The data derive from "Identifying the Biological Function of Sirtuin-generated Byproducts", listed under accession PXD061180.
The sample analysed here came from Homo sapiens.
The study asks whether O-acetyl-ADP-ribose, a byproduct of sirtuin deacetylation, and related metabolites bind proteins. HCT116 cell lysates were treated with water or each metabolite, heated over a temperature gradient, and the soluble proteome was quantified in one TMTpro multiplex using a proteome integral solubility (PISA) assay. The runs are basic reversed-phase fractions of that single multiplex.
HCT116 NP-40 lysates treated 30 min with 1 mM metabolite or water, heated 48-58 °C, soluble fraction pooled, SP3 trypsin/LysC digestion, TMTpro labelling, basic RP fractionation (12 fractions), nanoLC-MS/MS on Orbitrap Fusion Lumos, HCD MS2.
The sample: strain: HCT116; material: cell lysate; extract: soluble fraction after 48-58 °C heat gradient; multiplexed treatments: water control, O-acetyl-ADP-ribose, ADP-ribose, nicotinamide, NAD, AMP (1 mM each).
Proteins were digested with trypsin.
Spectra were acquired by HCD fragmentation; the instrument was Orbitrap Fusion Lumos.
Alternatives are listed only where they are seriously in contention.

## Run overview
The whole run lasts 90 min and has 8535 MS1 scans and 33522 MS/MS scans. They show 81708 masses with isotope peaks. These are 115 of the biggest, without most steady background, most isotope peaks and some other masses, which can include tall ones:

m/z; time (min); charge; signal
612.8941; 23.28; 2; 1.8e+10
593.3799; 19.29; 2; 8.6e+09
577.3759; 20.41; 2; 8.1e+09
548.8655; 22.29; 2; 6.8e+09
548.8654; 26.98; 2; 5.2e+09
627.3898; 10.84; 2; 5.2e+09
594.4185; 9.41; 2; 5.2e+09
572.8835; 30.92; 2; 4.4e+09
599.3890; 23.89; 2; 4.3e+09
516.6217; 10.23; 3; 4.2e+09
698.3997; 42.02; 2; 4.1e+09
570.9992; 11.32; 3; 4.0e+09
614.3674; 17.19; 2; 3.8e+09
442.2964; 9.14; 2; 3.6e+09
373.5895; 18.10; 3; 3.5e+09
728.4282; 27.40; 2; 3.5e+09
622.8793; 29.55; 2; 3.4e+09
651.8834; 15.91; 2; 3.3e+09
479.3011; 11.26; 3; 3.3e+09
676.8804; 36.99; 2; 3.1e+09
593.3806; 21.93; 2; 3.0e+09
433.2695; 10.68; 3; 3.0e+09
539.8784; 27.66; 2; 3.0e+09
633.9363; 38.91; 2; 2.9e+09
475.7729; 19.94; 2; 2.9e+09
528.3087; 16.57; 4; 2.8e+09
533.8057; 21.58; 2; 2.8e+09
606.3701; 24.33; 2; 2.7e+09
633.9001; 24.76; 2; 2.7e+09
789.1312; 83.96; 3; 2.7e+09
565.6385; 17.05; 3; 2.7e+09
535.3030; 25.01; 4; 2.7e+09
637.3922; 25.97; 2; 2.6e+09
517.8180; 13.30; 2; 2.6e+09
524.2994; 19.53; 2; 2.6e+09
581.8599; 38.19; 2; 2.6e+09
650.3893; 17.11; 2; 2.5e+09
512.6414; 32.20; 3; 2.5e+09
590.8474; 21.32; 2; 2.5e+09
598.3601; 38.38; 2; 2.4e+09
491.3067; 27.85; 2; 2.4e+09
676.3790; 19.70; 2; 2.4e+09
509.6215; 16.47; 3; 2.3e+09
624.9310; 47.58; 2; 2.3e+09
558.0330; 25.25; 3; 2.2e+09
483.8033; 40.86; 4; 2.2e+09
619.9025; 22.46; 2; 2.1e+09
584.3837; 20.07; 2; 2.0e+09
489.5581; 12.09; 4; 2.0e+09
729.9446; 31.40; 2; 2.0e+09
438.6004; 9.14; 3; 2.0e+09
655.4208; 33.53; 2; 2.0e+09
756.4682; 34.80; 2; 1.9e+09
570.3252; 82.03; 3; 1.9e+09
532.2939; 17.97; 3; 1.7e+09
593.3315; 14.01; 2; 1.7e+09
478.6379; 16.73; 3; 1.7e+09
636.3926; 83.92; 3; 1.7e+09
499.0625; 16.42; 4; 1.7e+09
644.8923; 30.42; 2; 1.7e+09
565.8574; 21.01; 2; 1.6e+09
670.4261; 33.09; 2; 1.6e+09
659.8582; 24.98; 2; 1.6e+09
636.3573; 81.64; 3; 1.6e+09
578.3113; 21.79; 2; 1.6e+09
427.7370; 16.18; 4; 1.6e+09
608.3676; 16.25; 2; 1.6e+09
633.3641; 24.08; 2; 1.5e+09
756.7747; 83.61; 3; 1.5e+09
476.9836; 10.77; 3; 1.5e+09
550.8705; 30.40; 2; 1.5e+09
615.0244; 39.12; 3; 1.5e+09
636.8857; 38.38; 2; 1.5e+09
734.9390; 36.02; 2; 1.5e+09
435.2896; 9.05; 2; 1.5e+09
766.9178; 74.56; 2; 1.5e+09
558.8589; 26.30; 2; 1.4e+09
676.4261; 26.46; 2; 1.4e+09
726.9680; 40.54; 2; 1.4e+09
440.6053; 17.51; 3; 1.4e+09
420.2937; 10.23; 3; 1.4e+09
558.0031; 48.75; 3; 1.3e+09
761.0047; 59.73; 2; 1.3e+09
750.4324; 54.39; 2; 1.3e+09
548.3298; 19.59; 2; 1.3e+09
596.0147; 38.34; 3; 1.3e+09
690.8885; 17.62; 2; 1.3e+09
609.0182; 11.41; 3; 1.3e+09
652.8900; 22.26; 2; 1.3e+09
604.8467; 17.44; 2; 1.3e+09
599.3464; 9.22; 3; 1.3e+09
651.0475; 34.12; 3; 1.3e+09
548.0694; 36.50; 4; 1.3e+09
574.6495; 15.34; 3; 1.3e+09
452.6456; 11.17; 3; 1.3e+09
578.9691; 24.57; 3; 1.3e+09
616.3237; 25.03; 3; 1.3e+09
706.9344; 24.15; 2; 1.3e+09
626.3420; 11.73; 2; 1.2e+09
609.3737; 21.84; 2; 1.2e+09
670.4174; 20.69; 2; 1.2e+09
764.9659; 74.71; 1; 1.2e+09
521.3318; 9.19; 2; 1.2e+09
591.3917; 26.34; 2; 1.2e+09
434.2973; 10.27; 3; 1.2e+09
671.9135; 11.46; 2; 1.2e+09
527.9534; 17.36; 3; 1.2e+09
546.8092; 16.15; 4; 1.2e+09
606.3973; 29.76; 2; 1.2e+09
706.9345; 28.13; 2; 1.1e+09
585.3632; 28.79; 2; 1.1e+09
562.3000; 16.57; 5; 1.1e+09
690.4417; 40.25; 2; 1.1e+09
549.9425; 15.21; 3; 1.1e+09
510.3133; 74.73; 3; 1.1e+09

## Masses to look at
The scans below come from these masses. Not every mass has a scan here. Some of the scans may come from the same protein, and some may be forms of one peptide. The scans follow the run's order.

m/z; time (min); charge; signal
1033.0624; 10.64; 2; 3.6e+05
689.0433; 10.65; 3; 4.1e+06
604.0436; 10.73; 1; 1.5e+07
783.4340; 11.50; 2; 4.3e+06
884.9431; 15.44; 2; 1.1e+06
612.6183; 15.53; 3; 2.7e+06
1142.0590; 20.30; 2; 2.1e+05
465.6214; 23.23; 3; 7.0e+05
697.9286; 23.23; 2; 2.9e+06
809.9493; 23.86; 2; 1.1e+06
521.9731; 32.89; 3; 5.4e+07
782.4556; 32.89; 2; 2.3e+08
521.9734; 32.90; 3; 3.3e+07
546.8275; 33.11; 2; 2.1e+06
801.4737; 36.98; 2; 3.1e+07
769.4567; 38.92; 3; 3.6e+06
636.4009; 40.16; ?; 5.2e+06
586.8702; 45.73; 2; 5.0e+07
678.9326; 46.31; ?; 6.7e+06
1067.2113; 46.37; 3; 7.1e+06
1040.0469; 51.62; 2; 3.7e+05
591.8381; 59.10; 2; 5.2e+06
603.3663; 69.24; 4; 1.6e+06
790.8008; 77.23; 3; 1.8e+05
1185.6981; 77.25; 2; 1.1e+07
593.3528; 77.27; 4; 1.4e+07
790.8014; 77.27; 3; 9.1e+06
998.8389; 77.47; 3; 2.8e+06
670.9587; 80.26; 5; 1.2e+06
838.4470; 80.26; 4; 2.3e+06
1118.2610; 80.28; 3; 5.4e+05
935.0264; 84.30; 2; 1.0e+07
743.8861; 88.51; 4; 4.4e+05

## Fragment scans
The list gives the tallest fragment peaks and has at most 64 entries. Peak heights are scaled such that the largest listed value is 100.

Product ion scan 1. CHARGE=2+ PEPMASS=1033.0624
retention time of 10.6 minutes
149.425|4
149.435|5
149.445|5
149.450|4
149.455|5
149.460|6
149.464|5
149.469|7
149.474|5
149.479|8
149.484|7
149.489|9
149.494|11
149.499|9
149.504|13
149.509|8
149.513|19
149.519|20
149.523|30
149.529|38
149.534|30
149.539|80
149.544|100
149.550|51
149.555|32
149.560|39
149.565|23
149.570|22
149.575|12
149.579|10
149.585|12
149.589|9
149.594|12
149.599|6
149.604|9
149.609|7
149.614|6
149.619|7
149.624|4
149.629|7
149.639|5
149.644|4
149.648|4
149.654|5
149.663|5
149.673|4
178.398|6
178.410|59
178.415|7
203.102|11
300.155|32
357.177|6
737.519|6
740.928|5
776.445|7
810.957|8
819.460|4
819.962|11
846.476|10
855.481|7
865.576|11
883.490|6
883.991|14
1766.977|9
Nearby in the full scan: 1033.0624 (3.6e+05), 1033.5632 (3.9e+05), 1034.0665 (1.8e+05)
Interpreted peaks: y3+ at 300.155, b2+ at 865.576, y2+ at 203.102, b1+ at 737.519, b13++ at 883.490, y4+ at 357.177, b11++ at 819.460
Sequence: [TMTpro]-K[TMTpro]QPGGQSSTASAGPPS [0.90]
From: Pancreatic progenitor cell differentiation and proliferation factor (PPDPF, Q9H3Y8)

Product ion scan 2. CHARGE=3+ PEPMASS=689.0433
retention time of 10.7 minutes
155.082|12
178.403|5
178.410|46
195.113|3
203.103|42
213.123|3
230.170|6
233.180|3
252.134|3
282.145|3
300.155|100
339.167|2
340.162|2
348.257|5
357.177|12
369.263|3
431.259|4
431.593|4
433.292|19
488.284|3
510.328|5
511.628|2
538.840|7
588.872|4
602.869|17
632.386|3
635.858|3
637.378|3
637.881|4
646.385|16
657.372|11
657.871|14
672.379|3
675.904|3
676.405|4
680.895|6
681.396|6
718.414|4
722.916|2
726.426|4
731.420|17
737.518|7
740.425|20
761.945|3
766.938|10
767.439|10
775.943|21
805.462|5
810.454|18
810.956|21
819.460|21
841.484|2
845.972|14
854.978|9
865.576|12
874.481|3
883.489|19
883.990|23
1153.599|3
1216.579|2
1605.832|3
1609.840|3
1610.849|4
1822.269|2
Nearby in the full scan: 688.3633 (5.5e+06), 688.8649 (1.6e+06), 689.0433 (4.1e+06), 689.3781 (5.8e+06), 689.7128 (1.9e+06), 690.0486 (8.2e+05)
The same neutral mass as scan 1, in a different charge state and at about the same time. The peaks in common include that scan's b1+, b2+, b11++, b13++, y2+, y3+ and y4+.
Interpreted peaks: y3+ at 300.155, y2+ at 203.103, b13++ isotope at 883.990, b11-H2O++ isotope at 810.956, b11++ at 819.460, b10++ at 775.943, b9++ at 740.425, b13++ at 883.489, b2++ at 433.292, b11-H2O++ at 810.454, b6++ at 602.869, b9-H2O++ at 731.420, b7++ at 646.385, b12-H2O++ at 845.972, b2+ at 865.576, y4+ at 357.177, internal PG at 155.082, b10-H2O++ isotope at 767.439, b10-H2O++ at 766.938, b12++ at 854.978, b1+ at 737.518, b5++ at 538.840, b8-H2O++ isotope at 681.396, b8-H2O++ at 680.895, b4++ at 510.328, b7-H2O++ isotope at 637.881, internal GPP at 252.134, y3-H2O+ at 282.145, internal PP at 195.113, b1++ at 369.263, b7-H2O++ at 637.378, b13-H2O++ at 874.481, y4-H2O+ at 339.167, internal QPGG at 340.162
Sequence: [TMTpro]-K[TMTpro]QPGGQSSTASAGPPS [0.99]
From: Pancreatic progenitor cell differentiation and proliferation factor (PPDPF, Q9H3Y8)

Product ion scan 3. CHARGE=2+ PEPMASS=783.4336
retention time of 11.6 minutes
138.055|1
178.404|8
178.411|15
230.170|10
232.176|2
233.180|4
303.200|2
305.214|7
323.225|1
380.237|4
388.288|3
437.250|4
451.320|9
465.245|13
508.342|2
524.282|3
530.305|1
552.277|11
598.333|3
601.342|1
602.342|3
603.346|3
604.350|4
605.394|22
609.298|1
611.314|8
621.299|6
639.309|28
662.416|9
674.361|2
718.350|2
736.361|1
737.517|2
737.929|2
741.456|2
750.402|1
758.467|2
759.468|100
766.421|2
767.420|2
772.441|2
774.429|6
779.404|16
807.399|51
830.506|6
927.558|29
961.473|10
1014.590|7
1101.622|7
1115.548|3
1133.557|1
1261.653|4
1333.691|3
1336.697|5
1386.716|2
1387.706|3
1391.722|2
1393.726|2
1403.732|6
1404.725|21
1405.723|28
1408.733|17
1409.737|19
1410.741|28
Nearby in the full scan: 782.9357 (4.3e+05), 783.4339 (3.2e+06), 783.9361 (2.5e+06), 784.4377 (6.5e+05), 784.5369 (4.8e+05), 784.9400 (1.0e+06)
Interpreted peaks: y5+ at 759.468, b5+ at 807.399, y7+ at 927.558, b3+ at 639.309, y3+ at 605.394, a5+ at 779.404, b1+ at 465.245, b2+ at 552.277, b7+ at 961.473, y1+ at 451.320, y4+ at 662.416, a3+ at 611.314, whole tag at 305.214, y9+ at 1101.622, y8+ at 1014.590, b3-H2O+ at 621.299, precursor-H2O++ at 774.429, y6+ at 830.506, y5++ at 380.237, a1+ at 437.250, a2+ at 524.282, b9+ at 1115.548, y2+ at 508.342, b4-H2O+ at 718.350, b4+ at 736.361
Sequence: [TMTpro]-C[Carbamidomethyl]SSPAPGPGK[TMTpro] [0.99]
From: Actin-histidine N-methyltransferase (SETD3, Q86TU7)

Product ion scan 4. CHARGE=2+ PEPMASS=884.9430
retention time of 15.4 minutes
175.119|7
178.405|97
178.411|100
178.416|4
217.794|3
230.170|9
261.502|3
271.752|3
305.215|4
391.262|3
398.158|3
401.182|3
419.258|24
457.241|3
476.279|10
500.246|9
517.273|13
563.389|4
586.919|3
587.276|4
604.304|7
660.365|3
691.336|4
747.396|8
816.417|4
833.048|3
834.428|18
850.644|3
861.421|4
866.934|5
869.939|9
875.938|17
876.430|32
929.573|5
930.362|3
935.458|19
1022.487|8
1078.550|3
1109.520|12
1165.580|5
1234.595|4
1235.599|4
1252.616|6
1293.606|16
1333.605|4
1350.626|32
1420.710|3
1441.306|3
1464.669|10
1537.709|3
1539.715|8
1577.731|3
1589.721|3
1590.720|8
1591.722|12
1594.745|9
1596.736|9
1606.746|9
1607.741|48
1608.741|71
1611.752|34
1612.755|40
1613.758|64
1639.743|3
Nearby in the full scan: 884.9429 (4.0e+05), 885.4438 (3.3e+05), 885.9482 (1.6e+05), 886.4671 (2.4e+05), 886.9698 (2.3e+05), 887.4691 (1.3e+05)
Interpreted peaks: precursor-NH3++ at 876.430, y14+ at 1350.626, b1+ at 419.258, y9+ at 935.458, b6+ at 834.428, precursor-H2O++ at 875.938, y13+ at 1293.606, y5+ at 517.273, y11+ at 1109.520, b2+ at 476.279, y5-NH3+ at 500.246, y10+ at 1022.487, b5+ at 747.396, y1+ at 175.119, y6+ at 604.304, b10+ at 1252.616, b9+ at 1165.580, b6-H2O+ at 816.417, whole tag at 305.215, y6-NH3+ at 587.276, y7+ at 691.336, b10-H2O+ isotope at 1235.599, b10-H2O+ at 1234.595, y14-NH3+ at 1333.605, b4+ at 660.365, b12+ at 1420.710, b8+ at 1078.550, b14-NH3+ at 1577.731, a1+ at 391.262
Sequence: [TMTpro]-NGPSSSPFSSPASSR [0.99]
From: Nuclear envelope pore membrane protein POM 121C (POM121C, A8CG34) (or a close relative)

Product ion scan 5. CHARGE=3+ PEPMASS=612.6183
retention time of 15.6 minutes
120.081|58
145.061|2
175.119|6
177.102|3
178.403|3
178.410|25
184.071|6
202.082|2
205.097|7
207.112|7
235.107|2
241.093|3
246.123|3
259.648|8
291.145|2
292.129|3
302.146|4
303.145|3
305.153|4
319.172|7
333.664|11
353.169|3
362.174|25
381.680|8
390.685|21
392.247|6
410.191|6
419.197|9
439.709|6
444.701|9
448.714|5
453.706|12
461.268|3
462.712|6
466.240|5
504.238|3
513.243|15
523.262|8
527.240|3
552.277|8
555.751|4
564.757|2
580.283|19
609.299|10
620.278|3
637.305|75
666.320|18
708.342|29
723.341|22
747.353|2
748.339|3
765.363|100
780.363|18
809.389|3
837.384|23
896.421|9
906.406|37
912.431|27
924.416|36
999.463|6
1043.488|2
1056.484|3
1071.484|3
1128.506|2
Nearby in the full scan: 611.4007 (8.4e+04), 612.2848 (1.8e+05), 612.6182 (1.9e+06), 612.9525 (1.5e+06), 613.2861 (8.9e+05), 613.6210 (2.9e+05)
Interpreted peaks: y9+ at 765.363, y7+ at 637.305, F immonium at 120.081, b8-H2O+ at 906.406, b8+ at 924.416, y8+ at 708.342, y10+ at 912.431, b7+ at 837.384, b5+ at 723.341, y6+ at 580.283, b4+ at 666.320, b6+ at 780.363, b3+ at 609.299, a8+ at 896.421, b2+ at 552.277, y5+ at 523.262, y3+ at 319.172, internal SF-CO at 207.112, internal FG at 205.097, b1+ at 392.247, internal GGS-H2O at 184.071, y11+ at 999.463, y1+ at 175.119, y4+ at 466.240, y3-NH3+ at 302.146, internal GSF at 292.129, y9-NH3+ at 748.339, y12+ at 1056.484, y7-NH3+ at 620.278, internal FG-CO at 177.102, a7+ at 809.389, b9+ at 1071.484, y9-H2O+ at 747.353, b10+ at 1128.506, internal GS at 145.061, a9+ at 1043.488, internal GGS at 202.082, internal SF at 235.107
Sequence: [TMTpro]-SC[Carbamidomethyl]GGGGGSFGAGGGFGSR [0.99]
From: Keratin, type II cytoskeletal 1 (KRT1, P04264) (or a close relative), a common contaminant

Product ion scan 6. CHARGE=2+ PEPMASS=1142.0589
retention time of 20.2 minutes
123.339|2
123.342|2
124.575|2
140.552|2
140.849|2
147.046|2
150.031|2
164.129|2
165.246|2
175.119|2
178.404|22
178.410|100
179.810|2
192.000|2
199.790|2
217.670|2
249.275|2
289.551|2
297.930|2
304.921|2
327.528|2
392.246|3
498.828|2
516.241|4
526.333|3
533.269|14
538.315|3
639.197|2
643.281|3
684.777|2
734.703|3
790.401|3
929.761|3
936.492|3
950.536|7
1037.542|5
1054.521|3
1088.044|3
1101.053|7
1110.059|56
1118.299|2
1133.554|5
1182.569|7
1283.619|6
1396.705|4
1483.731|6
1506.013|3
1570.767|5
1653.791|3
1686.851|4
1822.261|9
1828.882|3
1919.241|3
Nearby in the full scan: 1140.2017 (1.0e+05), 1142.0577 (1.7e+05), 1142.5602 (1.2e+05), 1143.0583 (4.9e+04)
Interpreted peaks: precursor-CH4SO++ at 1110.059, y5+ at 533.269, y12+ at 1182.569, y13+ at 1283.619, y15+ at 1483.731, precursor-NH3++ at 1133.554, y16+ at 1570.767, b8-CH4SO+ at 1037.542, b15-CH4SO+ at 1686.851, y14+ at 1396.705, y5-NH3+ at 516.241, b1+ at 392.246, y8+ at 790.401, y10+ at 1054.521, a3+ at 538.315, b7-CH4SO+ at 936.492, y1+ at 175.119
Sequence: [TMTpro]-SSSM[Oxidation]SSLTGAYTSGIPSSSR [0.99]
From: Nuclear envelope pore membrane protein POM 121C (POM121C, A8CG34)

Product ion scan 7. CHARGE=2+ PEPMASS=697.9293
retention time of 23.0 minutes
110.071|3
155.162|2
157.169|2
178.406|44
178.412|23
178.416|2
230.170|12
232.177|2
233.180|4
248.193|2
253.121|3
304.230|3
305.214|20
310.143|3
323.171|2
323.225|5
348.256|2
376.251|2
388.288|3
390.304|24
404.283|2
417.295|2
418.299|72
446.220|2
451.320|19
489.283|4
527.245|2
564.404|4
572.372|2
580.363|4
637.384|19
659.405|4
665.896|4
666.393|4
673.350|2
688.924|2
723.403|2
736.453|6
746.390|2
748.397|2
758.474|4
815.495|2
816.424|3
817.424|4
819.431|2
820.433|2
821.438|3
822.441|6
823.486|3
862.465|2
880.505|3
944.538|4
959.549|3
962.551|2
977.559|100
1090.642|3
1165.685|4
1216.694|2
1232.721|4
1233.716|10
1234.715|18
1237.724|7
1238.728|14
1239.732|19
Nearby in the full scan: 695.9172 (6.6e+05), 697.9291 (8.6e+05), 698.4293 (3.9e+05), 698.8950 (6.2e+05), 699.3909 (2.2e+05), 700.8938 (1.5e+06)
Interpreted peaks: y7+ at 977.559, b1+ at 418.299, a1+ at 390.304, whole tag at 305.214, y1+ at 451.320, y3+ at 637.384, y4+ at 736.453, b4+ at 659.405, y2+ at 580.363, b5+ at 758.474, y7++ at 489.283, b7+ at 944.538, y6+ at 880.505, y5+ at 823.486, y7-H2O+ at 959.549, precursor-H2O++ at 688.924, b3+ at 572.372, b6+ at 815.495, internal PGSVGE at 527.245
Sequence: [TMTpro]-LPGSVGEK[TMTpro] [0.99]
From: Plakophilin-3 (PKP3, Q9Y446)

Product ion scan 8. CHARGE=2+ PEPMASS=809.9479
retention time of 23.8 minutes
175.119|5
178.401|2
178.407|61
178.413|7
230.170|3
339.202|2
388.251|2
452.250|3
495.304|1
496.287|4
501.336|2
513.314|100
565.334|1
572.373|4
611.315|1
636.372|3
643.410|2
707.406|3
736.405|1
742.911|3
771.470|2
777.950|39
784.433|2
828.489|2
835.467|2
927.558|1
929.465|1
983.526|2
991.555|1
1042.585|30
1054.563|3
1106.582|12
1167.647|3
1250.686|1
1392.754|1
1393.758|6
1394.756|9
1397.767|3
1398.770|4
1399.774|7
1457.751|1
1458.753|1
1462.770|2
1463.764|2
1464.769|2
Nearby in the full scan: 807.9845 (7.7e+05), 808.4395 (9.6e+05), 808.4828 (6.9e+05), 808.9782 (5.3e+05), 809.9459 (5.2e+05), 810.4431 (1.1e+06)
Interpreted peaks: y5+ at 513.314, precursor-CH4SO++ at 777.950, b8-CH4SO+ at 1042.585, b8+ at 1106.582, y1+ at 175.119, y5-NH3+ at 496.287, b3-CH4SO+ at 572.373, b3+ at 636.372, b1+ at 452.250, y11+ at 1054.563, y12+ at 1167.647, b4+ at 707.406, y10+ at 983.526, b2-CH4SO+ at 501.336, b4-CH4SO+ at 643.410, b5-CH4SO+ at 771.470, b5+ at 835.467, y8+ at 784.433, b6-CH4SO+ at 828.489, internal PGLA at 339.202, b7+ at 991.555, b2+ at 565.334, b7-CH4SO+ at 927.558, y6-NH3+ at 611.315
Sequence: [TMTpro]-M[Oxidation]LAAQGVDPGLAR [0.99]
From: Thymidine phosphorylase (TYMP, P19971)

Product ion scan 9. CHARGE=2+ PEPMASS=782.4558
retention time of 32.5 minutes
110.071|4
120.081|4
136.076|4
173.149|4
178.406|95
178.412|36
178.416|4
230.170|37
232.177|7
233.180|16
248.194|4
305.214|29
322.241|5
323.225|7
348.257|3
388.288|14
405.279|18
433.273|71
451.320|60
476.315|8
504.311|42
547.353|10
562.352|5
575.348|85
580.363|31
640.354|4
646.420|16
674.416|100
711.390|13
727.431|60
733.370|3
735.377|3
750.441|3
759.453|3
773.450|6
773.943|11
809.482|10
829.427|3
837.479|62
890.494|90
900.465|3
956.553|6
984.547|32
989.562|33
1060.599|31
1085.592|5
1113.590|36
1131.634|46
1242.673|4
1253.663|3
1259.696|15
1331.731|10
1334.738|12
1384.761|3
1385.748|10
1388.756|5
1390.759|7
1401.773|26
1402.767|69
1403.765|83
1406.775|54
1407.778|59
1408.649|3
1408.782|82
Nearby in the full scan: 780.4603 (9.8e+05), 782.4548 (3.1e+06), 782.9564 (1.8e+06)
Interpreted peaks: b4+ at 674.416, y4+ at 890.494, b3+ at 575.348, b1+ at 433.273, b5+ at 837.479, y3+ at 727.431, y1+ at 451.320, y7+ at 1131.634, b2+ at 504.311, b7+ at 1113.590, y5+ at 989.562, b6+ at 984.547, y2+ at 580.363, y6+ at 1060.599, whole tag at 305.214, a1+ at 405.279, a4+ at 646.420, precursor-NH3++ at 773.943, a3+ at 547.353, a5+ at 809.482, a2+ at 476.315, a6+ at 956.553, precursor-H2O++ at 773.450, a7+ at 1085.592, y2-H2O+ at 562.352, F immonium at 120.081, Y immonium at 136.076
Sequence: [TMTpro]-QAAVYFEK[TMTpro] [0.99]
From: Stress-induced-phosphoprotein 1 (STIP1, P31948)

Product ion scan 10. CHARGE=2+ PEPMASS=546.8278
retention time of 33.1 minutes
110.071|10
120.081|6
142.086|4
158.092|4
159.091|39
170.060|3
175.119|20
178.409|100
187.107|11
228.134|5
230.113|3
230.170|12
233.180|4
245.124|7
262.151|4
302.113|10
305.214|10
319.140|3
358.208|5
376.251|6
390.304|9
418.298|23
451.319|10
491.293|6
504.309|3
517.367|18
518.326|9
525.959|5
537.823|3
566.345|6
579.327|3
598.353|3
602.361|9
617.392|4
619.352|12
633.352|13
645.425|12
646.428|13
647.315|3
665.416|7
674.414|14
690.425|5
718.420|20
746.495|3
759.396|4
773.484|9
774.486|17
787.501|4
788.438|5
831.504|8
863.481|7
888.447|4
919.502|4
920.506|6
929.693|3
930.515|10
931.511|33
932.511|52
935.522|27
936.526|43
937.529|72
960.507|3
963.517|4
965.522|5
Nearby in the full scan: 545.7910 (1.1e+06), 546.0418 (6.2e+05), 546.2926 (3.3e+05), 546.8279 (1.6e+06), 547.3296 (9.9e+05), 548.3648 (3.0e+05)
Interpreted peaks: W immonium at 159.091, b4+ at 718.420, y1+ at 175.119, b3+ at 619.352, whole tag at 305.214, y6+ at 602.361, b5+ at 831.504, y2-NH3+ at 245.124, b1+ at 491.293, a4+ at 690.425, y3-NH3+ at 358.208, y1-NH3+ at 158.092, y2+ at 262.151, precursor-H2O++ at 537.823
Sequence: [TMTpro]-WAGVLSR [0.98]
From: Plakophilin-3 (PKP3, Q9Y446)

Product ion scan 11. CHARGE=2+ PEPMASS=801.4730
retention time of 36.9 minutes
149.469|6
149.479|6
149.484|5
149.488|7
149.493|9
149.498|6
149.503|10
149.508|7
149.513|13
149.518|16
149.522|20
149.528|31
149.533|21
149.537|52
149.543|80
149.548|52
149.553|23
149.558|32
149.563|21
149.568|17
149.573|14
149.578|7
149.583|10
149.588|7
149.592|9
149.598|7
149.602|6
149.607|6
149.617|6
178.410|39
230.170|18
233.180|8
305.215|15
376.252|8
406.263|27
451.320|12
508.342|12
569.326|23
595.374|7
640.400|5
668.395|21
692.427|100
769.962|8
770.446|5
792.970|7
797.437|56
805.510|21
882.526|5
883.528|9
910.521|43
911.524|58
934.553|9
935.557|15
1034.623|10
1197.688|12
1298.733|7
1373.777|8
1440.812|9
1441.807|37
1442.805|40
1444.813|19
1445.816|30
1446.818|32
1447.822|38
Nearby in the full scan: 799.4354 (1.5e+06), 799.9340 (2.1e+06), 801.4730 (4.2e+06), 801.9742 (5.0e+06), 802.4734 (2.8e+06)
Interpreted peaks: y4+ at 692.427, b4+ at 797.437, b5+ at 910.521, b1+ at 406.263, b2+ at 569.326, b3+ at 668.395, y5+ at 805.510, whole tag at 305.215, y1+ at 451.320, y2+ at 508.342, y6+ at 934.553, y3+ at 595.374, a3+ at 640.400, a5+ at 882.526
Sequence: [TMTpro]-TYVELPSGK[TMTpro] [0.99]
From: Integrin beta-5 (ITGB5, P18084)

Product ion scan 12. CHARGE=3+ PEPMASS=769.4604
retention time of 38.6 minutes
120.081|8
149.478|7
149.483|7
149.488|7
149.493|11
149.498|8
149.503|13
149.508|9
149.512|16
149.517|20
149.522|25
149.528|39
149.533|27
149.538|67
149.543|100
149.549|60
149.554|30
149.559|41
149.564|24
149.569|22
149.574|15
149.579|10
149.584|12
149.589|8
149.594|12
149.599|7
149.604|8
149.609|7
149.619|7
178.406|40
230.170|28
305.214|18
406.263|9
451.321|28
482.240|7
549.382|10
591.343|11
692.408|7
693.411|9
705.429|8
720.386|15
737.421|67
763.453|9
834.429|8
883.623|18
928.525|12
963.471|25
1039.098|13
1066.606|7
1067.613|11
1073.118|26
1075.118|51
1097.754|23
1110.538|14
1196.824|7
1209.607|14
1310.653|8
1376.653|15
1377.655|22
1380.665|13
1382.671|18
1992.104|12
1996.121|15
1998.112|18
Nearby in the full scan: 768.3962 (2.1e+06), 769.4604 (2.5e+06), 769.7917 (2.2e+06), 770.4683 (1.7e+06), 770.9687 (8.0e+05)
Interpreted peaks: y1+ at 451.321, b6+ at 963.471, y4+ at 1097.754, y2+ at 883.623, whole tag at 305.214, b4+ at 720.386, b7+ at 1110.538, b8+ at 1209.607, b11++ at 928.525, b3+ at 591.343, y4++ at 549.382, b1+ at 406.263, precursor-H2O+++ at 763.453, F immonium at 120.081, b5+ at 834.429, b9+ at 1310.653, y5+ at 1196.824
Sequence: [TMTpro]-TNAENEFVTIK[TMTpro]K[TMTpro] [0.90]
From: Keratin, type II cytoskeletal 1 (KRT1, P04264) (or a close relative), a common contaminant

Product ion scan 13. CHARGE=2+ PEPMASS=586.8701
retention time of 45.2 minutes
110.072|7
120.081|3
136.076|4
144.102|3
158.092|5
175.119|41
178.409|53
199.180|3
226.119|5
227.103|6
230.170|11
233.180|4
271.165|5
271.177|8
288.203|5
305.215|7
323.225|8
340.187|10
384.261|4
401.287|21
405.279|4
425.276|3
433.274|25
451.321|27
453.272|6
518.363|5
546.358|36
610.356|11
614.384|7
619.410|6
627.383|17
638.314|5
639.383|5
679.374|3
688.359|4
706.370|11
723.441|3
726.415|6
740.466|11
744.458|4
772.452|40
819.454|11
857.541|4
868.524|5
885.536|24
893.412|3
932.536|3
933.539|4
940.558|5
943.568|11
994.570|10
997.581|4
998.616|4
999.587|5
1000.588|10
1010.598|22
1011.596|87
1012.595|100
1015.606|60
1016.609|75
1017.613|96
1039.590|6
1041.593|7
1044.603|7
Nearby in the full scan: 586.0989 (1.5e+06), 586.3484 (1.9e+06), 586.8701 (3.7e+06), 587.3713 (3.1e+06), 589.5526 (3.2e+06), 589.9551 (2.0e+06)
Interpreted peaks: y1+ at 175.119, b4+ at 772.452, b2+ at 546.358, b1+ at 433.274, b5+ at 885.536, y3+ at 401.287, y5+ at 627.383, y5-NH3+ at 610.356, y6+ at 740.466, internal LPE at 340.187, y2-NH3+ at 271.177, whole tag at 305.215, internal LPEL at 453.272, y1-NH3+ at 158.092, y2+ at 288.203, a2+ at 518.363, y3-NH3+ at 384.261, a5+ at 857.541, a4+ at 744.458, b6+ at 998.616, a1+ at 405.279, y6-NH3+ at 723.441
Sequence: [TMTpro]-QLPELIR [0.50]; [TMTpro]-QLPEILR [0.50]
From: Thymidine phosphorylase (TYMP, P19971) (or a close relative)

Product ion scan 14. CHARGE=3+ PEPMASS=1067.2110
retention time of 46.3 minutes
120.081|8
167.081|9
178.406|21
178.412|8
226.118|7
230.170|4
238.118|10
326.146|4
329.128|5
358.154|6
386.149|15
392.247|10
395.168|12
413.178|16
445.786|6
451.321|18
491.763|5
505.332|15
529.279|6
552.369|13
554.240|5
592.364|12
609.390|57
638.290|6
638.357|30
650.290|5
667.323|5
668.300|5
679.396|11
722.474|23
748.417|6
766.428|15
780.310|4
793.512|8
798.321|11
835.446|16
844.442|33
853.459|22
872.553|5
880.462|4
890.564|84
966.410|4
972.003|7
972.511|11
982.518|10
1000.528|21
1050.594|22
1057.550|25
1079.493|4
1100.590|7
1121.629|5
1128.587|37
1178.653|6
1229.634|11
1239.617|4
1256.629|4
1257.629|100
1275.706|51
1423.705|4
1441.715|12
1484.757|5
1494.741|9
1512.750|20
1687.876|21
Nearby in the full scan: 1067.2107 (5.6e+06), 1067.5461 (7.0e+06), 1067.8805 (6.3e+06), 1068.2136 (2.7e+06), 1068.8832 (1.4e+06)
Interpreted peaks: b10+ at 1257.629, y6+ at 890.564, y3+ at 609.390, y10+ at 1275.706, b9+ at 1128.587, y16++ at 844.442, y10++ at 638.357, b8+ at 1057.550, y4+ at 722.474, b6+ at 853.459, y7+ at 1050.594, y16+ at 1687.876, b7+ at 1000.528, b13+ at 1512.750, y1+ at 451.321, b6-H2O+ at 835.446, internal PGGGGS at 413.178, b2+ at 505.332, internal PGAC[Carbamidomethyl] at 386.149, b5+ at 766.428, y2+ at 552.369, b3+ at 592.364, b12+ at 1441.715, b4+ at 679.396, y19++ isotope at 972.511, a10+ at 1229.634, b7-H2O+ at 982.518, b1+ at 392.247, b13-H2O+ at 1494.741, F immonium at 120.081, y5+ at 793.512, y19++ at 972.003, a9+ at 1100.590, internal APG at 226.118, y6++ at 445.786, b5-H2O+ at 748.417, y9+ at 1178.653, internal AC[Carbamidomethyl]P at 329.128, a13+ at 1484.757, y6-H2O+ at 872.553, internal PGAC[Carbamidomethyl]PA at 554.240, y8+ at 1121.629, internal PGGGG at 326.146, b10-H2O+ at 1239.617, b12-H2O+ at 1423.705
Sequence: [TMTpro]-SISSSSFGAEPSAPGGGGSPGAC[Carbamidomethyl]PALGTK[TMTpro] [0.99]
From: Reticulon-3 (RTN3, O95197)

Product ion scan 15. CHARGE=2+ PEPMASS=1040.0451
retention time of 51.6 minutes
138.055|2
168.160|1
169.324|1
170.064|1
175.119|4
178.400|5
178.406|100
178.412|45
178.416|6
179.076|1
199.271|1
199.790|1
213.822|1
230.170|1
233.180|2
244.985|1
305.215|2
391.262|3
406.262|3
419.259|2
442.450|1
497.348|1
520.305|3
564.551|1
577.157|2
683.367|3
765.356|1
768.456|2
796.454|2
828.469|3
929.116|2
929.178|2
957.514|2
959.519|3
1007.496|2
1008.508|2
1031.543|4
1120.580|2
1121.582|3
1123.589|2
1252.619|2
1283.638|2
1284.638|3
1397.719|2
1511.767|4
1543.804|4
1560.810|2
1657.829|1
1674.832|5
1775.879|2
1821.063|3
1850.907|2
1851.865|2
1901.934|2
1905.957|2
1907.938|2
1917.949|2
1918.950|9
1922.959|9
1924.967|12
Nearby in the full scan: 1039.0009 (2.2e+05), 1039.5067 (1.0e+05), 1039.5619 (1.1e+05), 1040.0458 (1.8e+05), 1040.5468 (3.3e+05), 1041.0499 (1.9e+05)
Interpreted peaks: precursor-NH3++ at 1031.543, y1+ at 175.119, b3+ at 683.367, y7+ at 828.469, b5+ at 959.519, y10+ isotope at 1284.638, b1+ at 406.262, y10+ at 1283.638, y9+ at 1120.580, whole tag at 305.215, b4+ at 796.454, a4+ at 768.456, y8+ at 957.514
Sequence: [TMTpro]-TYNLYYEGQNLQLR [0.90]
From: Ras association domain-containing protein 2 (RASSF2, P50749)

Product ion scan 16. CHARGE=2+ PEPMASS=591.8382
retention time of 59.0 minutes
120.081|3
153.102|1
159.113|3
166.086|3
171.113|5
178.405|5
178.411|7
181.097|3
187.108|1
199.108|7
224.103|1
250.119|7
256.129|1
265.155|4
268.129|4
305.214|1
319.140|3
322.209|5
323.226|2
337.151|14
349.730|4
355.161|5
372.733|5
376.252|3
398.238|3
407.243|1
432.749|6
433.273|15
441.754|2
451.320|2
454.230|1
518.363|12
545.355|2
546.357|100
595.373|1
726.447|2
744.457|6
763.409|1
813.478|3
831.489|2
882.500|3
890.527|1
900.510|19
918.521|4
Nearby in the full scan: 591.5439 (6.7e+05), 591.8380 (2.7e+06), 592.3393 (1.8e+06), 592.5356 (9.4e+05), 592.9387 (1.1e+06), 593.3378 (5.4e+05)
Interpreted peaks: b3+ at 546.357, b7-H2O+ at 900.510, b2+ at 433.273, a3+ at 518.363, internal PT at 199.108, b5+ at 744.457, internal GI at 171.113, b7+ at 918.521, y2+ at 265.155, F immonium at 120.081, b6-H2O+ at 813.478, internal SV-CO at 159.113, y1+ at 166.086, b1+ at 376.252, internal PT-H2O at 181.097, b6+ at 831.489, b5-H2O+ at 726.447, whole tag at 305.214, internal SV at 187.108, a7+ at 890.527
Sequence: [TMTpro]-AGIPTSSVF [0.99]
From: Actin-histidine N-methyltransferase (SETD3, Q86TU7)

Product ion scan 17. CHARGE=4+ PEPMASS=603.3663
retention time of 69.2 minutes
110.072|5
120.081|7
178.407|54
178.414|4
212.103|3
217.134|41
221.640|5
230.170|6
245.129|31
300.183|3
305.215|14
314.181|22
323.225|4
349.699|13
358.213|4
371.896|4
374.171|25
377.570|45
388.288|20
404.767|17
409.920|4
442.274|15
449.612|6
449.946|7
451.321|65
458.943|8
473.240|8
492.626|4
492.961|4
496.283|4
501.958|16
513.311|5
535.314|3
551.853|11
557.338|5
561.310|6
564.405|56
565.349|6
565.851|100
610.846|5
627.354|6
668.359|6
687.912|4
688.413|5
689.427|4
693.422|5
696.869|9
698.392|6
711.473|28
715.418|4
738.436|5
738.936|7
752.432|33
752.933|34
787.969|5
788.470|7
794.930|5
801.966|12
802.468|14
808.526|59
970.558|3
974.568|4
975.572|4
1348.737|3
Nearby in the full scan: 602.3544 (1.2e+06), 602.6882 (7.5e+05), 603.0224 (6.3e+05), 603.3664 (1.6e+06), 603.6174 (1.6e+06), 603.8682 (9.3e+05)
Interpreted peaks: b5++ at 565.851, y1+ at 451.321, y4+ at 808.526, y2+ at 564.405, b5+++ at 377.570, internal PF-CO at 217.134, b8++ isotope at 752.933, b8++ at 752.432, internal PF at 245.129, y3+ at 711.473, internal PFE at 374.171, b3++ at 314.181, y4++ at 404.767, b8+++ at 501.958, b1+ at 442.274, whole tag at 305.215, b9++ isotope at 802.468, b4++ at 349.699, b9++ at 801.966, internal PFEV at 473.240, b7+++ at 458.943, F immonium at 120.081, b4+ at 698.392, b3+ at 627.354, b1++ at 221.640, H immonium at 110.072, b2+ at 513.311, b7++ isotope at 688.413, b5-NH3++ at 557.338, internal PFL at 358.213, b7++ at 687.912, internal ANAK[TMTpro] at 689.427, b6+++ at 409.920
Sequence: [TMTpro]-HANAK[TMTpro]PFEVPFLK[TMTpro] [0.99]
From: ADP-sugar pyrophosphatase (NUDT5, Q9UKK9)

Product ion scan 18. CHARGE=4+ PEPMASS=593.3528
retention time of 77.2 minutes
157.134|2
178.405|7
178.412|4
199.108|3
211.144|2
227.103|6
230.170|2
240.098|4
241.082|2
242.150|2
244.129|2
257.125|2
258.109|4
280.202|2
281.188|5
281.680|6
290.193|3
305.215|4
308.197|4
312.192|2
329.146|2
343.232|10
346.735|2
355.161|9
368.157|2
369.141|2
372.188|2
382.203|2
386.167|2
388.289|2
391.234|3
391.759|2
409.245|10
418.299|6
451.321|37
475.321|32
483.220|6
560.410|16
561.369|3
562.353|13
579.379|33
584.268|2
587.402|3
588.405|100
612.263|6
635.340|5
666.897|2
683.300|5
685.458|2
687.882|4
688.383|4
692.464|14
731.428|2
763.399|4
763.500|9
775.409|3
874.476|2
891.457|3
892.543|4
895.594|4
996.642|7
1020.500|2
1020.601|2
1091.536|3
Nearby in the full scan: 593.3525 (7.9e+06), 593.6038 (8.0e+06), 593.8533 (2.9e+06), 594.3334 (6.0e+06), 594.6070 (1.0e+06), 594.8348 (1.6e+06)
Interpreted peaks: b3+ at 588.405, y1+ at 451.321, y2+ at 579.379, b2+ at 475.321, a3+ at 560.410, y3+ at 692.464, y2-NH3+ at 562.353, internal PPLT at 409.245, internal PEQ at 355.161, y4+ at 763.500, b7+ at 996.642, internal PEQQ at 483.220, y2-NH3++ at 281.680, b1+ at 418.299, internal PEQQE at 612.263, internal PE at 227.103, internal PEQQEA at 683.300, internal PPLTPE at 635.340, internal EQ-H2O at 240.098, y5+ at 892.543, b6+ at 895.594, whole tag at 305.215, y9++ isotope at 688.383, internal EQ at 258.109, internal LPP at 308.197, y9++ at 687.882, y2-H2O+ at 561.369, y2++ at 290.193, internal TP at 199.108, internal PLT at 312.192, internal QQ at 257.125, y6+ at 1020.601, y3++ at 346.735, internal QEA at 329.146, internal EQQ-H2O at 368.157, b4+ at 685.458, internal LP at 211.144, internal LQ at 242.150, internal EQQ at 386.167
Sequence: [TMTpro]-LGLPPLTPEQQEALQK[TMTpro] [0.99]
From: Poly(U)-binding-splicing factor PUF60 (PUF60, Q9UHX1)

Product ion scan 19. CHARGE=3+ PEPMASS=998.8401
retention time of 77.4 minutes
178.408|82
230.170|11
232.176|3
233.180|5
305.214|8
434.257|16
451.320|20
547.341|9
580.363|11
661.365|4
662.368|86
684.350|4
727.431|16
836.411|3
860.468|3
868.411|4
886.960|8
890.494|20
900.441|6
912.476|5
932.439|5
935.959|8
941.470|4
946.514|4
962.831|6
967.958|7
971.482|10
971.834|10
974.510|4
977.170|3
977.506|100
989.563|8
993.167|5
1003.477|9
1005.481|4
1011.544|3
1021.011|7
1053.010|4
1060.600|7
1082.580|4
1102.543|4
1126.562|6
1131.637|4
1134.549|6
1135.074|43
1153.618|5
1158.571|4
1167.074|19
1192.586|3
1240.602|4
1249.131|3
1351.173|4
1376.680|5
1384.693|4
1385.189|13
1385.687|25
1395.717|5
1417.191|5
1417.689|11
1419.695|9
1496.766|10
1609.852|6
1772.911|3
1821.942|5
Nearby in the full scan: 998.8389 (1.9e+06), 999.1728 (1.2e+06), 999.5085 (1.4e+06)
Interpreted peaks: -
Sequence: none found

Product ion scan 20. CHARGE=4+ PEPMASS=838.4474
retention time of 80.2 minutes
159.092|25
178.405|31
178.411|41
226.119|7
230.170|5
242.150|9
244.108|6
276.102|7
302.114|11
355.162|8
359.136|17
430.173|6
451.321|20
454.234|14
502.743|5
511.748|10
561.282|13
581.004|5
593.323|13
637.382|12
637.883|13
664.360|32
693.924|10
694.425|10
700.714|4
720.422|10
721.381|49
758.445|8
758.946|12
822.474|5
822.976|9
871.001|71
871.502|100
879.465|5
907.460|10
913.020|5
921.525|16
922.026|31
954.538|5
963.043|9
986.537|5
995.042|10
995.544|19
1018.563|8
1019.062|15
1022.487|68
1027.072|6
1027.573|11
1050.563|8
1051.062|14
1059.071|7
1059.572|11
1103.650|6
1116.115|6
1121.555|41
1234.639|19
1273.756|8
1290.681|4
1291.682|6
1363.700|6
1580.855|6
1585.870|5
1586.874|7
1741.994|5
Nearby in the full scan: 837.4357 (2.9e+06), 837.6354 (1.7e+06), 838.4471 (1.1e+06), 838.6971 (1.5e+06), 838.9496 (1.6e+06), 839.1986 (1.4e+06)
Interpreted peaks: y13++ isotope at 871.502, y13++ at 871.001, b8+ at 1022.487, b6+ at 721.381, b9+ at 1121.555, b5+ at 664.360, y14++ isotope at 922.026, W immonium at 159.092, y1+ at 451.321, b10+ at 1234.639, y15++ isotope at 995.544, internal GWD at 359.136, y14++ at 921.525, y16-NH3++ isotope at 1051.062, y9++ isotope at 637.883, b4+ at 593.323, y9++ at 637.382, y11++ isotope at 758.946, y16-CH4SO++ isotope at 1027.573, y16++ isotope at 1059.572, internal WD at 302.114, y10++ isotope at 694.425, b7+ at 907.460, y4+ at 720.422, y10++ at 693.924, y15++ at 995.042, y12++ isotope at 822.976, y15-CH4SO++ at 963.043, internal IQ at 242.150, y9+ at 1273.756, internal PQE at 355.162, y11++ at 758.445, y16-NH3++ at 1050.563, y16++ at 1059.071, internal QM[Oxidation] at 276.102, internal PQ at 226.119, internal AGWD at 430.173, y16-CH4SO++ at 1027.072, internal GW at 244.108, y7+ at 1103.650, y12++ at 822.474, y14-NH3++ at 913.020, y13+++ at 581.004, y15-NH3++ at 986.537, a7+ at 879.465
Sequence: [TMTpro]-GSGSAGWDVIQM[Oxidation]TPQEIAVNLRPGDK[TMTpro] [0.99]
From: Integrin beta-5 (ITGB5, P18084)

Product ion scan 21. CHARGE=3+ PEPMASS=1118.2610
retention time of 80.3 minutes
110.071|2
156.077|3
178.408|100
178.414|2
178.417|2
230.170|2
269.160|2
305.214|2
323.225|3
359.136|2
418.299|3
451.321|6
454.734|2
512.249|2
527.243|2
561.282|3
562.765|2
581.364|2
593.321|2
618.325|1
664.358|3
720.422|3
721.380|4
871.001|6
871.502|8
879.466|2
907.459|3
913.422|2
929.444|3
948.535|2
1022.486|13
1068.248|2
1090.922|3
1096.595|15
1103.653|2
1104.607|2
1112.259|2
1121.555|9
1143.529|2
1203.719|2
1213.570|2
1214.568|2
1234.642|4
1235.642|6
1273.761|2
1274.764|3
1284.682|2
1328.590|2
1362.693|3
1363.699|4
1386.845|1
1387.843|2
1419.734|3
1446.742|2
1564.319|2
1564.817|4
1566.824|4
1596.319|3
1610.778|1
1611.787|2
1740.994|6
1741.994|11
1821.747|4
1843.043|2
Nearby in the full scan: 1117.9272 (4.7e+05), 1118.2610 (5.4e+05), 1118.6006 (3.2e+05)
Interpreted peaks: b8+ at 1022.486, y13+ isotope at 1741.994, b9+ at 1121.555, y13++ isotope at 871.502, y13++ at 871.001, b10+ isotope at 1235.642, y1+ at 451.321, y13+ at 1740.994, b10+ at 1234.642, b6+ at 721.380, b11+ isotope at 1363.699, b5+ at 664.358, y4+ at 720.422, b11+ at 1362.693, y9+ isotope at 1274.764, b7+ at 907.459, b4+ at 593.321, y10+ isotope at 1387.843, internal GWD at 359.136, whole tag at 305.214, y9+ at 1273.761, a7+ at 879.466, y7+ at 1103.653, b13+ isotope at 1611.787, y10+ at 1386.845, b13+ at 1610.778
Sequence: [TMTpro]-GSGSAGWDVIQM[Oxidation]TPQEIAVNLRPGDK[TMTpro] isolated at M+2 [0.98]
From: Integrin beta-5 (ITGB5, P18084)

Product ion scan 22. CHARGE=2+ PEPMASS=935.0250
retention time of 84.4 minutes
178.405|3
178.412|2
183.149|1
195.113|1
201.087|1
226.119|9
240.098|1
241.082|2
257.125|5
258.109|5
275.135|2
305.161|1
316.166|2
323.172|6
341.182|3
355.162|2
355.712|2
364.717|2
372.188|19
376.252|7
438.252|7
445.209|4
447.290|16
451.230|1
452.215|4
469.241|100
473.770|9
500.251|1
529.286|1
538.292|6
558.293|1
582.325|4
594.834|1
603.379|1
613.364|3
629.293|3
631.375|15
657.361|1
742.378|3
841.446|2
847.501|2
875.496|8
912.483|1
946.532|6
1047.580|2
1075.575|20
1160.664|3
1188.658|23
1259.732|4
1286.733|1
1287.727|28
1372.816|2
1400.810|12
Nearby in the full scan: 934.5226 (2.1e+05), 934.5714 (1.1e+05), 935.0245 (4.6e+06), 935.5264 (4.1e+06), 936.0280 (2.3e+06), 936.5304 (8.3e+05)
Interpreted peaks: y4+ at 469.241, b10+ at 1287.727, b9+ at 1188.658, b8+ at 1075.575, y3+ at 372.188, b2+ at 447.290, b4+ at 631.375, b11+ at 1400.810, internal PQ at 226.119, b6+ at 875.496, b1+ at 376.252, b7+ at 946.532, internal PPQ at 323.172, y2-H2O+ at 257.125, y2-NH3+ at 258.109, y5+ at 582.325, internal PFAE at 445.209, a10+ at 1259.732, y4-NH3+ at 452.215, a9+ at 1160.664, internal PSPFAE at 629.293, b4-H2O+ at 613.364, y3-NH3+ at 355.162, y2+ at 275.135, a8+ at 1047.580, a11+ at 1372.816, a6+ at 847.501, internal PFA at 316.166, internal PFAEL at 558.293, internal PP at 195.113, internal PFAELV at 657.361, internal AE at 201.087, internal PSPFA at 500.251, y4-H2O+ at 451.230, a4+ at 603.379
Sequence: [TMTpro]-AAPSPFAELVLPPQQ [0.99]
From: Thymidine phosphorylase (TYMP, P19971)

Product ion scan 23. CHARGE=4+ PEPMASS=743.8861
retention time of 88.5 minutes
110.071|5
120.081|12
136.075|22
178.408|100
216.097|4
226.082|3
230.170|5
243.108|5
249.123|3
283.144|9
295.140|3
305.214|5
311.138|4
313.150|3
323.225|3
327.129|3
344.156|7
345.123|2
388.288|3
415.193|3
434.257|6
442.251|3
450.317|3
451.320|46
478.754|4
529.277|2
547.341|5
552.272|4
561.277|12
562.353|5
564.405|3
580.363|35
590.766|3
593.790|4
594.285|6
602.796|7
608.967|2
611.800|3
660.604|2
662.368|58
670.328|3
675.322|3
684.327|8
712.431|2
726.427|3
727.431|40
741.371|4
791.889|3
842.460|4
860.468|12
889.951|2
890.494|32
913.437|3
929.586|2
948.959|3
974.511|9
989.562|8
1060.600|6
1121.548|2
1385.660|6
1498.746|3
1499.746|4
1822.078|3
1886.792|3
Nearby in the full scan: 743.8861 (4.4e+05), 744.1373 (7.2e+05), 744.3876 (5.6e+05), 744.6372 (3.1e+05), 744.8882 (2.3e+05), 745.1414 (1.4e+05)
Relative to scan 9, this peptide measures about 1408.62 Da heavier. Shared peaks include that scan's y1+, y2+, y3+, y4+, y5+ and y6+.
Interpreted peaks: b3+ at 662.368, y1+ at 451.320, y3+ at 727.431, y2+ at 580.363, y4+ at 890.494, Y immonium at 136.075, F immonium at 120.081, b5+ at 860.468, b6+ at 974.511, internal YF-CO at 283.144, y5+ at 989.562, internal TNQ at 344.156, y6+ at 1060.600, b1+ at 434.257, b9+ at 1385.660, b2+ at 547.341, internal NQ at 243.108, whole tag at 305.214, y2-H2O+ at 562.353, b5-H2O+ at 842.460, b10+ isotope at 1499.746, internal TN at 216.097, internal YF at 311.138, b10+ at 1498.746, internal TNQA at 415.193, internal PTN at 313.150, internal PTN-H2O at 295.140, b7+ at 1121.548
Sequence: [TMTpro]-ELDPTNM[Oxidation]TYITNQAAVYFEK[TMTpro] [0.99]
From: Stress-induced-phosphoprotein 1 (STIP1, P31948)

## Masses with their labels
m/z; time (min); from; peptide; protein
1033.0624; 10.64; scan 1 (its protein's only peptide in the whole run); [TMTpro]-K[TMTpro]QPGGQSSTASAGPPS; PPDPF (rests on one peptide)
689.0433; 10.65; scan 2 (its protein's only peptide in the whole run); [TMTpro]-K[TMTpro]QPGGQSSTASAGPPS; PPDPF (rests on one peptide)
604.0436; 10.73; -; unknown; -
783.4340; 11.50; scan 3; [TMTpro]-C[Carbamidomethyl]SSPAPGPGK[TMTpro]; SETD3
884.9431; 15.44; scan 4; [TMTpro]-NGPSSSPFSSPASSR; POM121C (or a close relative)
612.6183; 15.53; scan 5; [TMTpro]-SC[Carbamidomethyl]GGGGGSFGAGGGFGSR; KRT1 (or a close relative), a contaminant
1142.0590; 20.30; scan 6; [TMTpro]-SSSM[Oxidation]SSLTGAYTSGIPSSSR; POM121C
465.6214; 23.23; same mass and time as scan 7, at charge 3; [TMTpro]-LPGSVGEK[TMTpro]; PKP3
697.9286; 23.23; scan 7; [TMTpro]-LPGSVGEK[TMTpro]; PKP3
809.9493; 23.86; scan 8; [TMTpro]-M[Oxidation]LAAQGVDPGLAR; TYMP
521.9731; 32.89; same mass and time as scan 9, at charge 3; [TMTpro]-QAAVYFEK[TMTpro]; STIP1
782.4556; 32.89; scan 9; [TMTpro]-QAAVYFEK[TMTpro]; STIP1
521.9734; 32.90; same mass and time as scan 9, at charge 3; [TMTpro]-QAAVYFEK[TMTpro]; STIP1
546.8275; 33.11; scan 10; [TMTpro]-WAGVLSR; PKP3
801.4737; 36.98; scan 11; [TMTpro]-TYVELPSGK[TMTpro]; ITGB5
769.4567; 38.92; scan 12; [TMTpro]-TNAENEFVTIK[TMTpro]K[TMTpro]; KRT1 (or a close relative), a contaminant
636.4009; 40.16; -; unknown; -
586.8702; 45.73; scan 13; [TMTpro]-QLPELIR (I or L uncertain); TYMP (or a close relative)
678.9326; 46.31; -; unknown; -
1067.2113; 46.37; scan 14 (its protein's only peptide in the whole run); [TMTpro]-SISSSSFGAEPSAPGGGGSPGAC[Carbamidomethyl]PALGTK[TMTpro]; RTN3 (rests on one peptide)
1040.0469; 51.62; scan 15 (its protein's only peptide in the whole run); [TMTpro]-TYNLYYEGQNLQLR; RASSF2 (rests on one peptide)
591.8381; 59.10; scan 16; [TMTpro]-AGIPTSSVF; SETD3
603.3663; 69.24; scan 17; [TMTpro]-HANAK[TMTpro]PFEVPFLK[TMTpro]; NUDT5
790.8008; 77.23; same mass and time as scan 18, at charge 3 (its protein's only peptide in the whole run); [TMTpro]-LGLPPLTPEQQEALQK[TMTpro]; PUF60 (rests on one peptide)
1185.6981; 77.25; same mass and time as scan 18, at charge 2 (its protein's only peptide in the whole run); [TMTpro]-LGLPPLTPEQQEALQK[TMTpro]; PUF60 (rests on one peptide)
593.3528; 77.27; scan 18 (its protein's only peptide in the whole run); [TMTpro]-LGLPPLTPEQQEALQK[TMTpro]; PUF60 (rests on one peptide)
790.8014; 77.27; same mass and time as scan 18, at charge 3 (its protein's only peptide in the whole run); [TMTpro]-LGLPPLTPEQQEALQK[TMTpro]; PUF60 (rests on one peptide)
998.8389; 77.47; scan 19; unknown; -
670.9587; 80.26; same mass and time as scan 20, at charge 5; [TMTpro]-GSGSAGWDVIQM[Oxidation]TPQEIAVNLRPGDK[TMTpro]; ITGB5
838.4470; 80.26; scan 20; [TMTpro]-GSGSAGWDVIQM[Oxidation]TPQEIAVNLRPGDK[TMTpro]; ITGB5
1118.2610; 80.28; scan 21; [TMTpro]-GSGSAGWDVIQM[Oxidation]TPQEIAVNLRPGDK[TMTpro] isolated at M+2; ITGB5
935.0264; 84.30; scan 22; [TMTpro]-AAPSPFAELVLPPQQ; TYMP
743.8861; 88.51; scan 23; [TMTpro]-ELDPTNM[Oxidation]TYITNQAAVYFEK[TMTpro]; STIP1

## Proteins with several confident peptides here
- Scans 3 and 16: 2 peptides of Actin-histidine N-methyltransferase (SETD3, Q86TU7). These scans cover residues 36-45 and 360-368 of its 594 residues.
- Scans 4 and 6: 2 peptides of Nuclear envelope pore membrane protein POM 121C (POM121C, A8CG34). These scans cover residues 368-387 and 407-421 of its 1229 residues. 1 of the peptides could also come from a close relative.
- Scans 5 and 12: 2 peptides of Keratin, type II cytoskeletal 1 (KRT1, P04264), a common contaminant. These scans cover residues 48-65 and 278-289 of its 644 residues.
- Scans 7 and 10: 2 peptides of Plakophilin-3 (PKP3, Q9Y446). These scans cover residues 642-648 and 704-711 of its 797 residues.
- Scans 8, 13 and 22: 3 peptides of Thymidine phosphorylase (TYMP, P19971). These scans cover residues 35-41, 346-358 and 468-482 of its 482 residues. 1 of the peptides could also come from a close relative.
- Scans 9 and 23: 2 peptides of Stress-induced-phosphoprotein 1 (STIP1, P31948). These scans cover residues 253-272 of its 543 residues.
- Scans 11, 20 and 21: 2 peptides of Integrin beta-5 (ITGB5, P18084). These scans cover residues 98-123 and 695-703 of its 799 residues.